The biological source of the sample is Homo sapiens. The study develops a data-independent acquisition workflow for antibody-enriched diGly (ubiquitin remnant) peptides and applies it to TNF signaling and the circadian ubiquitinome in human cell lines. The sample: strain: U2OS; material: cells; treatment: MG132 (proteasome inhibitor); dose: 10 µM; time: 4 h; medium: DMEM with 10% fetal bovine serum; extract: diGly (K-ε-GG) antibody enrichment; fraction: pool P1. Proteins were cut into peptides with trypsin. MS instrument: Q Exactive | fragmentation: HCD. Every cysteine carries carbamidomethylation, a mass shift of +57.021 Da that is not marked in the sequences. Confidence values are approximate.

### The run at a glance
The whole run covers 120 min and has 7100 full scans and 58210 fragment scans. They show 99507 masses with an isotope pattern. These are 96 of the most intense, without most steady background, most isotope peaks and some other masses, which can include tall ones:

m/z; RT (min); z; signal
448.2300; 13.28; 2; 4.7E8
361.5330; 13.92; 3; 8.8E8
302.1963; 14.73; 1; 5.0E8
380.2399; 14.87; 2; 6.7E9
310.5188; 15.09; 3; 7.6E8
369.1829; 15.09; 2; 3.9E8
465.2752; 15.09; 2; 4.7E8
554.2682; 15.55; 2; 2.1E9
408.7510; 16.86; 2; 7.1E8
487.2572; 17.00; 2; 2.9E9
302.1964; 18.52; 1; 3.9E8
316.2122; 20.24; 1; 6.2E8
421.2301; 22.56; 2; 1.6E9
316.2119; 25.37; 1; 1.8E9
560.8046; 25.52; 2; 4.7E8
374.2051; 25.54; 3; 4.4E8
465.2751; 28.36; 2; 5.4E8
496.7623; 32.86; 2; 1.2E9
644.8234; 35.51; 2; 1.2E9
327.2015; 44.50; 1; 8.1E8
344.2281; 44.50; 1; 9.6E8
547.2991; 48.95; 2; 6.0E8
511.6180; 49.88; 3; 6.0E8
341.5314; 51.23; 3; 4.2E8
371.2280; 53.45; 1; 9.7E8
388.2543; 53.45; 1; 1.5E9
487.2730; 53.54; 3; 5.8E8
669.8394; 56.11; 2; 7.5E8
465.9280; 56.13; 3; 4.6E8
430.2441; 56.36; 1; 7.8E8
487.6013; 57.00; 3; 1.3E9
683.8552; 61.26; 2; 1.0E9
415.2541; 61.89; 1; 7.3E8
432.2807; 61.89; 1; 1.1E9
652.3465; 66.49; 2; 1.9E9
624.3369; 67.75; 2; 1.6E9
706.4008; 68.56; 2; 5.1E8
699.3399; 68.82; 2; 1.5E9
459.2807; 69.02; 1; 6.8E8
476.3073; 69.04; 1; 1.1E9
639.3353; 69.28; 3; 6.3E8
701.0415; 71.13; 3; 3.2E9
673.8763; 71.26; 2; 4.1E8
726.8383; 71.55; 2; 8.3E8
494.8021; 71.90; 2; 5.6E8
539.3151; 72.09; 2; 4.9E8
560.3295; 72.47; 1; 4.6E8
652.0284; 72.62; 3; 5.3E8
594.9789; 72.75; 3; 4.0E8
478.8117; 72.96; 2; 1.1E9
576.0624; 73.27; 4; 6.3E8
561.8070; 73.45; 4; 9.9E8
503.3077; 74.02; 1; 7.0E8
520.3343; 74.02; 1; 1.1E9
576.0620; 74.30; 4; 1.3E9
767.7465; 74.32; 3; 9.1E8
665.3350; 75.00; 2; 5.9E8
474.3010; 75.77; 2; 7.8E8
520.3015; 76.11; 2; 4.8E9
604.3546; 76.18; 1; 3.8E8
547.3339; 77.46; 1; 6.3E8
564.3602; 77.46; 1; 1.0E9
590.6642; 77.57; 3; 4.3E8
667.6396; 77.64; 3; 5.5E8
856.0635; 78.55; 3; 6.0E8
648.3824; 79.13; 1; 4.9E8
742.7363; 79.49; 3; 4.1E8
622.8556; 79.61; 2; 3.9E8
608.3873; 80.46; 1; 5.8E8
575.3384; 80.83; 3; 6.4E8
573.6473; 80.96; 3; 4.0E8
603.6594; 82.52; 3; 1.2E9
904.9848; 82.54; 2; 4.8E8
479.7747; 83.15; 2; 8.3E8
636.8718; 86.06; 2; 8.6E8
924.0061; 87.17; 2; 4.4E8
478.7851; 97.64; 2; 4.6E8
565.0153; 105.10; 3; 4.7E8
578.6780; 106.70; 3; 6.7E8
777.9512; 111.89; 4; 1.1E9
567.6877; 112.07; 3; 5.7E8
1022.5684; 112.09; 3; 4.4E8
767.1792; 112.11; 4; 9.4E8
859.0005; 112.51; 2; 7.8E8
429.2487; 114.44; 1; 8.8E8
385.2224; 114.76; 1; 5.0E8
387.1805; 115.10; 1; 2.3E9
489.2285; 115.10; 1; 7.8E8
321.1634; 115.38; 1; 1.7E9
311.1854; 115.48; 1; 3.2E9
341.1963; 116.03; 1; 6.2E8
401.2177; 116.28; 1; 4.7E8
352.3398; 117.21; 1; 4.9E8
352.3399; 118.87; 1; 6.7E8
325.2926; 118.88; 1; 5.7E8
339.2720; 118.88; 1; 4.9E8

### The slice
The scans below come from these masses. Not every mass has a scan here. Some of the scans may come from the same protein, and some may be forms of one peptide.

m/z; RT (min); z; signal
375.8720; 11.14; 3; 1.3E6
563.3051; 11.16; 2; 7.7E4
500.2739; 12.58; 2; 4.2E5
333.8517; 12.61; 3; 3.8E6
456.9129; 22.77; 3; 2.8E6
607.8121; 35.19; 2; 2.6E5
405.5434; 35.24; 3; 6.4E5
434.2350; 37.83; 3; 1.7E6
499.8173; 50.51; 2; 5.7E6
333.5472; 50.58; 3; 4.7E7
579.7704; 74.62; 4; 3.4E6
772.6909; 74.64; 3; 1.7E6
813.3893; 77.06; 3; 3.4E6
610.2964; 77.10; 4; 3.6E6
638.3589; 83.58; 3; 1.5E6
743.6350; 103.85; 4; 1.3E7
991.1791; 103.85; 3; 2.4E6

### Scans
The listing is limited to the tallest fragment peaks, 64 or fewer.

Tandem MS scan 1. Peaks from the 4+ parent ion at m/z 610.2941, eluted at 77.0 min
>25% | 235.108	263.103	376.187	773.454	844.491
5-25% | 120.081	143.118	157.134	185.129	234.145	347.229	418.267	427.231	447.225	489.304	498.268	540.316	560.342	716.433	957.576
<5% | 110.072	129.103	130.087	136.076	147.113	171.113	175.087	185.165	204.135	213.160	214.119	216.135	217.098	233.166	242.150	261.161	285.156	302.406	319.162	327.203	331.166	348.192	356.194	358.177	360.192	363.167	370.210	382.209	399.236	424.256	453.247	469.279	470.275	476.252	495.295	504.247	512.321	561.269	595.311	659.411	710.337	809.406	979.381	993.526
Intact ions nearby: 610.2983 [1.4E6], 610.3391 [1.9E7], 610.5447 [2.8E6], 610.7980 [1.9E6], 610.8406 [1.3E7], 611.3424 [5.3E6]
Peak labels: 147.113 is y1, 204.135 is y2, 319.162 is y3, 595.311 is y5, 710.337 is y6, 809.406 is y7, 993.526 is y9, 171.113 is b2, 129.103 is y1-H2O, 130.087 is y1-NH3, 143.118 is a2, 110.072 is imm. H, 136.076 is imm. Y
Match: GLGECHLM(+15.99)M(+15.99)AK(+114.04)AALVDYLDGK, probability 0.90
Looks chimeric with: DFLAGGVAAAISK, 2+, precursor 610.34. Ions: 234.145 is y2, 263.103 is b2, 347.229 is y3, 376.187 is b3, 418.267 is y4, 447.225 is b4, 489.304 is y5, 504.247 is b5, 560.342 is y6, 561.269 is b6, 659.411 is y7, 716.433 is y8, 773.454 is y9, 844.491 is y10, 957.576 is y11

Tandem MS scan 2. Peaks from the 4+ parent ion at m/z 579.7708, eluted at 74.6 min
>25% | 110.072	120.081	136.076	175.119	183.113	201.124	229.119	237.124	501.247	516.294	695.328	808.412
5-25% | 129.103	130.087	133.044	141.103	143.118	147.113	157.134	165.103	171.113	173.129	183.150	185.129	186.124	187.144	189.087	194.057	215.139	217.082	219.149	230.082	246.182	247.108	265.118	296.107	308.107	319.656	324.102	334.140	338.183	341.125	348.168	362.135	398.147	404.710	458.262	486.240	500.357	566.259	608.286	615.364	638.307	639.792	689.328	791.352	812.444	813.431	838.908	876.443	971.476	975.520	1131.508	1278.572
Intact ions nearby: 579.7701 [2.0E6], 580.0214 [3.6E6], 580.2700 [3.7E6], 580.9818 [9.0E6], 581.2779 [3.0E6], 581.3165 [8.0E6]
Peak labels: 175.119 is y1, 338.183 is y2, 501.247 is y3, 638.307 is y4, 319.656 is y4^2, 695.328 is y5, 348.168 is y5^2, 808.412 is y6, 404.710 is y6^2, 971.476 is y7, 486.240 is y7^2, 1131.508 is y8, 566.259 is y8^2, 1278.572 is y9, 639.792 is y9^2, 689.328 is y10^2, 838.908 is y12^2, 229.119 is b2, 201.124 is a2, 143.118 is internal LG-CO, 171.113 is internal LG, 189.087 is internal DT-CO, 217.082 is internal DT, 237.124 is internal TY-CO, 247.108 is internal TY-H2O, 265.118 is internal TY, 296.107 is internal CY-CO, 308.107 is internal FC, 324.102 is internal CY, 110.072 is imm. H, 120.081 is imm. F, 133.044 is imm. C(cam), 136.076 is imm. Y
Match: LDTYM(+15.99)GK(+114.04)VFCYLGHYYR, probability 0.99

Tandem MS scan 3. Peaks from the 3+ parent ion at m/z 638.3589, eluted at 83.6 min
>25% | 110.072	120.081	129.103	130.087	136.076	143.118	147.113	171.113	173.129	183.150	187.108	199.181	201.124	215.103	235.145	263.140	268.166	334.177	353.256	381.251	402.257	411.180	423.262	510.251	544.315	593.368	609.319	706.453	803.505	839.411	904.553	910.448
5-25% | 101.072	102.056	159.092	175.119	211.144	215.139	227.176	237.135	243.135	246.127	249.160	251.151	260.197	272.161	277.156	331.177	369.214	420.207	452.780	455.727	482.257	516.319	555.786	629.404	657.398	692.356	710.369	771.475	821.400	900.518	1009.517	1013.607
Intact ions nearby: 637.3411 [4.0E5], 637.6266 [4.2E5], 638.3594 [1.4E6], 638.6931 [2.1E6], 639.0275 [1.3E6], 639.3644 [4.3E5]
Peak labels: 147.113 is y1, 260.197 is y2, 423.262 is y3, 593.368 is y5, 706.453 is y6, 803.505 is y7, 402.257 is y7^2, 904.553 is y8, 452.780 is y8^2, 411.180 is b3, 510.251 is b4, 609.319 is b5, 710.369 is b6, 839.411 is b7, 420.207 is b7^2, 910.448 is b8, 455.727 is b8^2, 1009.517 is b9, 555.786 is b10^2, 129.103 is y1-H2O, 130.087 is y1-NH3, 692.356 is b6-H2O, 821.400 is b7-H2O, 246.127 is a2, 482.257 is a4, 143.118 is internal AV-CO, 171.113 is internal AV, 173.129 is internal VT-CO, 183.150 is internal PL-CO, 201.124 is internal VT, 211.144 is internal PL, 237.135 is internal HV, 249.160 is internal IY-CO, 251.151 is internal LH, 268.166 is internal PLG, 272.161 is internal AVT, 277.156 is internal IY, 334.177 is internal GIY, 369.214 is internal AVTP, 381.251 is internal PLGI, 544.315 is internal PLGIY, 657.398 is internal PLGIYL, 102.056 is imm. E, 110.072 is imm. H, 136.076 is imm. Y
Match: CLHVVTEAVTPLGIYLK, probability 0.99

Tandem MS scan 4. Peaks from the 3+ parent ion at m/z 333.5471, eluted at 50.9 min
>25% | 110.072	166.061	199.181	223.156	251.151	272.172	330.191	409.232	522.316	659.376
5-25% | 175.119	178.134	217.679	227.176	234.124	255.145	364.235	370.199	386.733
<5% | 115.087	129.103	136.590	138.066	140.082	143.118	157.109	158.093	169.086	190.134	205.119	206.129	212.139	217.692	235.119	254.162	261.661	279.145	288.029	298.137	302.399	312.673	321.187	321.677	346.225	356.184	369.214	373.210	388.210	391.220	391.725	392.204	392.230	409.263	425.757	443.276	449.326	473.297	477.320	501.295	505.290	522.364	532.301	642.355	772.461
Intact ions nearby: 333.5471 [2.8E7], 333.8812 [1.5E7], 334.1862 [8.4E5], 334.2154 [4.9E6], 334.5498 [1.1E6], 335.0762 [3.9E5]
Peak labels: 175.119 is y1, 272.172 is y2, 136.590 is y2^2, 409.232 is y3, 205.119 is y3^2, 522.316 is y4, 261.661 is y4^2, 659.376 is y5, 330.191 is y5^2, 772.461 is y6, 386.733 is y6^2, 443.276 is y7^2, 227.176 is b2, 477.320 is b4, 364.235 is b6^2, 157.109 is y1-H2O, 158.093 is y1-NH3, 254.162 is y2-H2O, 255.145 is y2-NH3, 391.220 is y3-H2O, 392.204 is y3-NH3, 505.290 is y4-NH3, 642.355 is y5-NH3, 321.677 is y5-NH3^2, 199.181 is a2, 449.326 is a4, 223.156 is internal IH-CO, 235.119 is internal HP, 251.151 is internal IH, 388.210 is internal HLH, 501.295 is internal IHLH, 110.072 is imm. H
Match: LLIHLHPR, probability 0.99

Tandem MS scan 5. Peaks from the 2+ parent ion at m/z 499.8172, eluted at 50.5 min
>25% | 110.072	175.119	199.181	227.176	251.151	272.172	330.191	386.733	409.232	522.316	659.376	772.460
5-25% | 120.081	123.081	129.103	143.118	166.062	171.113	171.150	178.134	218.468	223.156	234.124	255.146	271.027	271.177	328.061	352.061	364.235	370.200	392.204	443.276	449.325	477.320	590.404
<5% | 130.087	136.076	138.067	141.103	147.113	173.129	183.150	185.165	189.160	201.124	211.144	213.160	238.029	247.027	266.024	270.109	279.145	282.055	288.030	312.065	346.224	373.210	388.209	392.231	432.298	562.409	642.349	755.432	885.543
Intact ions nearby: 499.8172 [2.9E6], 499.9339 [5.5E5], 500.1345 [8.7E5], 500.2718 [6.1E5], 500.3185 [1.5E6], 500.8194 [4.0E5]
Same neutral mass as scan 4, at another charge and at about the same time. Recurring here: scan 4's y2, y3, y4, y5, y5^2, y6, y6^2 and y7^2.
Peak labels: 175.119 is y1, 272.172 is y2, 409.232 is y3, 522.316 is y4, 659.376 is y5, 330.191 is y5^2, 772.460 is y6, 386.733 is y6^2, 885.543 is y7, 443.276 is y7^2, 227.176 is b2, 477.320 is b4, 590.404 is b5, 364.235 is b6^2, 255.146 is y2-NH3, 392.204 is y3-NH3, 642.349 is y5-NH3, 755.432 is y6-NH3, 199.181 is a2, 449.325 is a4, 562.409 is a5, 223.156 is internal IH-CO, 251.151 is internal IH, 388.209 is internal HLH, 110.072 is imm. H
Match: LLIHLHPR, probability 0.99

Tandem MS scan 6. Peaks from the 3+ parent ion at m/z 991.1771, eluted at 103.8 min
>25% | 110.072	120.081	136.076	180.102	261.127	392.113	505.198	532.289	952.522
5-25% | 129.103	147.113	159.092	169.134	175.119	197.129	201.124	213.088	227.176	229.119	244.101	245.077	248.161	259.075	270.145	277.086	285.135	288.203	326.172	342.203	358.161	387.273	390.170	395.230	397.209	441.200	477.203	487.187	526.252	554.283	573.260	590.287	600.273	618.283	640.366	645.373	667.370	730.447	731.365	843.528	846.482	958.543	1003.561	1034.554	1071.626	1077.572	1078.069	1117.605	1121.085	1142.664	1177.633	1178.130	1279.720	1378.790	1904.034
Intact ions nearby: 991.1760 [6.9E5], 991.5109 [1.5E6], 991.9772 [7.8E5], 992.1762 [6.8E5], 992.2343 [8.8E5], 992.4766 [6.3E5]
Peak labels: 147.113 is y1, 248.161 is y2, 395.230 is y3, 532.289 is y4, 645.373 is y5, 958.543 is y8, 1071.626 is y9, 1142.664 is y10, 1279.720 is y11, 640.366 is y11^2, 1378.790 is y12, 846.482 is y15^2, 1904.034 is y17, 952.522 is y17^2, 1077.572 is y19^2, 1121.085 is y20^2, 1177.633 is y21^2, 261.127 is b2, 390.170 is b3, 505.198 is b4, 618.283 is b5, 731.365 is b6, 129.103 is y1-H2O, 197.129 is b2-CH4SO, 326.172 is b3-CH4SO, 441.200 is b4-CH4SO, 487.187 is b4-H2O, 554.283 is b5-CH4SO, 600.273 is b5-H2O, 667.370 is b6-CH4SO, 477.203 is a4, 590.287 is a5, 201.124 is internal LS, 213.088 is internal PD, 227.176 is internal LL, 229.119 is internal DL, 245.077 is internal ED, 259.075 is internal M(+15.99)E-H2O, 277.086 is internal M(+15.99)E, 285.135 is internal HF, 342.203 is internal DLL, 358.161 is internal EDL, 392.113 is internal M(+15.99)ED, 397.209 is internal PDLA, 526.252 is internal PDLAE, 110.072 is imm. H, 120.081 is imm. F, 136.076 is imm. Y, 1078.069 is y19^2 isotope, 1178.130 is y21^2 isotope
Match: IM(+15.99)EDLLSSYPDLAEVHALEALIHFTK, probability 0.99

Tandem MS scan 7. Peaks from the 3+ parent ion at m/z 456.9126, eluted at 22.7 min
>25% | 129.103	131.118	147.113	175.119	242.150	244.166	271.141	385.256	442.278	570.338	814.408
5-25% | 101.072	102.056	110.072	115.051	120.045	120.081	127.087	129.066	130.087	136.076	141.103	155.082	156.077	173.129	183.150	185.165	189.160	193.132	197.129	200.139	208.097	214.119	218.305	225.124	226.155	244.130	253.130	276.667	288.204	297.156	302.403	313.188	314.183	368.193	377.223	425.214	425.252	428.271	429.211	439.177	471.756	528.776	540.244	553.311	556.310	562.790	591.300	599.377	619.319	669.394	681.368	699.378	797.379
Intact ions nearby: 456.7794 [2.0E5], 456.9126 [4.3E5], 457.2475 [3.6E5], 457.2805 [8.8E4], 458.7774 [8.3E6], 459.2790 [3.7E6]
Peak labels: 175.119 is y1, 288.204 is y2, 385.256 is y3, 193.132 is y3^2, 442.278 is y4, 570.338 is y5, 699.378 is y6, 814.408 is y7, 528.776 is y8^2, 242.150 is b2, 313.188 is b3, 425.252 is y4-NH3, 553.311 is y5-NH3, 681.368 is y6-H2O, 797.379 is y7-NH3, 619.319 is y10-H2O^2, 225.124 is b2-NH3, 127.087 is internal GP-CO, 155.082 is internal GP, 314.183 is internal AK(+114.04), 429.211 is internal AK(+114.04)D, 101.072 is imm. Q, 102.056 is imm. E
Match: LQAK(+114.04)DEQGPIR, probability 0.99

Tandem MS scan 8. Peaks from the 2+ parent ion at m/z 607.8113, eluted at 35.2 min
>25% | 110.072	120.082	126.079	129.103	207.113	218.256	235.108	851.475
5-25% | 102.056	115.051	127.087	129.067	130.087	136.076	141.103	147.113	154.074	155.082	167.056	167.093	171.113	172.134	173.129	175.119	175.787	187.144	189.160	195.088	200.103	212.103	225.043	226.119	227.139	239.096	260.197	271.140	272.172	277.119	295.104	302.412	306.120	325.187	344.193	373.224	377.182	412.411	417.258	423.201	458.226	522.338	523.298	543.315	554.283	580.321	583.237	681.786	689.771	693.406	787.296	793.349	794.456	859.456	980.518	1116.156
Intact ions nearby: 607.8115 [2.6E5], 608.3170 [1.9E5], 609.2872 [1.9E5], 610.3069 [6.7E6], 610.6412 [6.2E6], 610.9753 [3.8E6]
Peak labels: 175.119 is y1, 417.258 is y2, 580.321 is y3, 693.406 is y4, 794.456 is y5, 851.475 is y6, 980.518 is y7, 235.108 is b2, 207.113 is a2, 102.056 is imm. E, 120.082 is imm. F, 136.076 is imm. Y
Match: SFEGTLYK(+114.04)R, probability 0.99

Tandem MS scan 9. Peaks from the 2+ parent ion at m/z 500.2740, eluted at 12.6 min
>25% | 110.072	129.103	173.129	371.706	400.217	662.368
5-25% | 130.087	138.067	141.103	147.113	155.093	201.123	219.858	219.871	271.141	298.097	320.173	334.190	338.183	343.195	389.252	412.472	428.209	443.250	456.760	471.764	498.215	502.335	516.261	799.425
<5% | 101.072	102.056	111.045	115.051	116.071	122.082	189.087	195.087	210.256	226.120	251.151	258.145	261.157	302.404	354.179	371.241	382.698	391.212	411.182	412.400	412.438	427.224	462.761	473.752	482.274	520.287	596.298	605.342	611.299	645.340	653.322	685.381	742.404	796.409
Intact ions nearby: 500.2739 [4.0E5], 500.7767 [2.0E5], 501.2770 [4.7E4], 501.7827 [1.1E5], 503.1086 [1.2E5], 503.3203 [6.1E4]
Peak labels: 147.113 is y1, 389.252 is y2, 502.335 is y3, 662.368 is y4, 799.425 is y5, 400.217 is y5^2, 456.760 is y6^2, 201.123 is b2, 338.183 is b3, 498.215 is b4, 611.299 is b5, 427.224 is b6^2, 129.103 is y1-H2O, 130.087 is y1-NH3, 371.241 is y2-H2O, 645.340 is y4-NH3, 320.173 is b3-H2O, 173.129 is a2, 251.151 is internal LH, 298.097 is internal HC, 411.182 is internal LHC, 516.261 is internal CLK(+114.04), 653.322 is internal HCLK(+114.04), 110.072 is imm. H
Match: SLHCLK(+114.04)K, probability 0.99

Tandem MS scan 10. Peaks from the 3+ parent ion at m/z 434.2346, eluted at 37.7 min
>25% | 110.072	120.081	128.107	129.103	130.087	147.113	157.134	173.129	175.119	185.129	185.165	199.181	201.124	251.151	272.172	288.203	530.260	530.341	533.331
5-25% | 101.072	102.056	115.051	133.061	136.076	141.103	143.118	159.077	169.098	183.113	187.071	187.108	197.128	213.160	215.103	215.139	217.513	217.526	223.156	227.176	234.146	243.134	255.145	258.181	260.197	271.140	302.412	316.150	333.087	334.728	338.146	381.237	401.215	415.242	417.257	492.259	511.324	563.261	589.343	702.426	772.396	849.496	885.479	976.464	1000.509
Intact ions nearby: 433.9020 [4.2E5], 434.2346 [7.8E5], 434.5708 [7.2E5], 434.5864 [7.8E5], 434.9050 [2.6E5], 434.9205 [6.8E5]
Peak labels: 175.119 is y1, 272.172 is y2, 401.215 is y3, 530.260 is y4, 772.396 is y5, 885.479 is y6, 1000.509 is y7, 201.124 is b2, 255.145 is y2-NH3, 183.113 is b2-H2O, 173.129 is a2, 316.150 is internal TVD, 102.056 is imm. E
Match: VTVDLK(+114.04)EEPR picked at isotope +1, probability 0.99

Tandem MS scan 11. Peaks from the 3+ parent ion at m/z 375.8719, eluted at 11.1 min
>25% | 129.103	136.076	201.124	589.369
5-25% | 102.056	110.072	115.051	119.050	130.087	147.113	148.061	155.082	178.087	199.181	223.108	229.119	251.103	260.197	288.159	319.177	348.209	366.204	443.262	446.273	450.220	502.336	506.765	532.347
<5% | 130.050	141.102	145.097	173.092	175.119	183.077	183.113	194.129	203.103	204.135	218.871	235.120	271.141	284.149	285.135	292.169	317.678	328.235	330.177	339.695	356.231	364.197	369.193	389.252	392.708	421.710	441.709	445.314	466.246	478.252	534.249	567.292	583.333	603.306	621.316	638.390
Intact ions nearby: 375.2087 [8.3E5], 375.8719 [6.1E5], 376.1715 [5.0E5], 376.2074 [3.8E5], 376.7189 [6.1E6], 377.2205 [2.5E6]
Peak labels: 147.113 is y1, 389.252 is y2, 446.273 is y3, 583.333 is y4, 292.169 is y4^2, 392.708 is y6^2, 450.220 is y7^2, 506.765 is y8^2, 129.103 is y1-H2O, 130.087 is y1-NH3, 441.709 is y7-NH3^2, 199.181 is a2, 110.072 is imm. H
Match: ILDSNHGK(+114.04)K, probability 0.99

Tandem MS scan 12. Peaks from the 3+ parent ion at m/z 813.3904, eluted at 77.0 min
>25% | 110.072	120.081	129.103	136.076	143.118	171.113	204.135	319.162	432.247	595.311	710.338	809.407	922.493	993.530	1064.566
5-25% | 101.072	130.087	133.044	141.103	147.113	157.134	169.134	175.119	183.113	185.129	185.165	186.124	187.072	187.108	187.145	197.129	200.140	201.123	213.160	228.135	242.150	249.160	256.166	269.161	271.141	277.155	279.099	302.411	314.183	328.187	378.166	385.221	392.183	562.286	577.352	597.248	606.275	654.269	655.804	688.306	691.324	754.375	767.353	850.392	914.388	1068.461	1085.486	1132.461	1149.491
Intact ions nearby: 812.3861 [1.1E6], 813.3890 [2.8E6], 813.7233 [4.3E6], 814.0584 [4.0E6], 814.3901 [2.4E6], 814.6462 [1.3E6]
Same neutral mass as scan 1, in a different charge state and at about the same time. Shared peaks include scan 1's b2, y1, y2, y3, y5, y6, y7 and y9.
Peak labels: 147.113 is y1, 204.135 is y2, 319.162 is y3, 432.247 is y4, 595.311 is y5, 710.338 is y6, 809.407 is y7, 922.493 is y8, 993.530 is y9, 1064.566 is y10, 171.113 is b2, 228.135 is b3, 654.269 is b6, 767.353 is b7, 914.388 is b8, 1132.461 is b10, 129.103 is y1-H2O, 130.087 is y1-NH3, 186.124 is y2-H2O, 187.108 is y2-NH3, 754.375 is y13-NH3^2, 850.392 is b8-CH4SO, 1068.461 is b10-CH4SO, 143.118 is a2, 200.140 is a3, 157.134 is internal AL-CO, 185.129 is internal AL, 185.165 is internal LV-CO, 187.072 is internal GE, 213.160 is internal LV, 249.160 is internal YL-CO, 256.166 is internal AAL, 277.155 is internal YL, 279.099 is internal DY, 314.183 is internal AK(+114.04), 328.187 is internal LVD, 378.166 is internal VDY, 385.221 is internal AK(+114.04)A, 392.183 is internal DYL, 110.072 is imm. H, 133.044 is imm. C(cam), 136.076 is imm. Y
Match: GLGECHLM(+15.99)M(+15.99)AK(+114.04)AALVDYLDGK, probability 0.99

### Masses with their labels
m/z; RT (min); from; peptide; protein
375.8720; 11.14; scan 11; ILDSNHGK(+114.04)K; SKIC3
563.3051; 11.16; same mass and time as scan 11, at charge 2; ILDSNHGK(+114.04)K; SKIC3
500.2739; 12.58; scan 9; SLHCLK(+114.04)K; SKIC3
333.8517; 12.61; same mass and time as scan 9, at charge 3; SLHCLK(+114.04)K; SKIC3
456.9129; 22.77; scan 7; LQAK(+114.04)DEQGPIR; SCYL1
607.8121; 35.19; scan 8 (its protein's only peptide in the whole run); SFEGTLYK(+114.04)R; SBF2 (rests on one peptide)
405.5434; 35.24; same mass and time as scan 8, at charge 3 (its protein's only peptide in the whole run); SFEGTLYK(+114.04)R; SBF2 (rests on one peptide)
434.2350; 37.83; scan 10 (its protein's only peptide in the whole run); VTVDLK(+114.04)EEPR picked at isotope +1; SBF2 (rests on one peptide)
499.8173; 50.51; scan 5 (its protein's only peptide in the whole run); LLIHLHPR; NELFB (rests on one peptide)
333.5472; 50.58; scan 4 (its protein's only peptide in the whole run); LLIHLHPR; NELFB (rests on one peptide)
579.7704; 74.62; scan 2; LDTYM(+15.99)GK(+114.04)VFCYLGHYYR; SKIC3
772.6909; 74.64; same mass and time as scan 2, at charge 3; LDTYM(+15.99)GK(+114.04)VFCYLGHYYR; SKIC3
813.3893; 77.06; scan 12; GLGECHLM(+15.99)M(+15.99)AK(+114.04)AALVDYLDGK; SKIC3
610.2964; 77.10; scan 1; GLGECHLM(+15.99)M(+15.99)AK(+114.04)AALVDYLDGK; SKIC3
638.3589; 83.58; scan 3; CLHVVTEAVTPLGIYLK; SCYL1
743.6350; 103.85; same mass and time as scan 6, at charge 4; IM(+15.99)EDLLSSYPDLAEVHALEALIHFTK; SKIC3
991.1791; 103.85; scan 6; IM(+15.99)EDLLSSYPDLAEVHALEALIHFTK; SKIC3

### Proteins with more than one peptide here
- Scans 1, 2, 6, 9, 11 and 12: 5 peptides of Superkiller complex protein 3 (SKIC3, Q6PGP7). These scans cover residues 408-433, 488-504, 671-691, 810-816 and 1223-1231 of its 1564 residues.
- Scans 3 and 7: 2 peptides of N-terminal kinase-like protein (SCYL1, Q96KG9). These scans cover residues 88-104 and 435-445 of its 808 residues.
- Scans 8 and 10: 2 peptides of Myotubularin-related protein 13 (SBF2, Q86WG5). These scans cover residues 1667-1676 and 1745-1753 of its 1849 residues.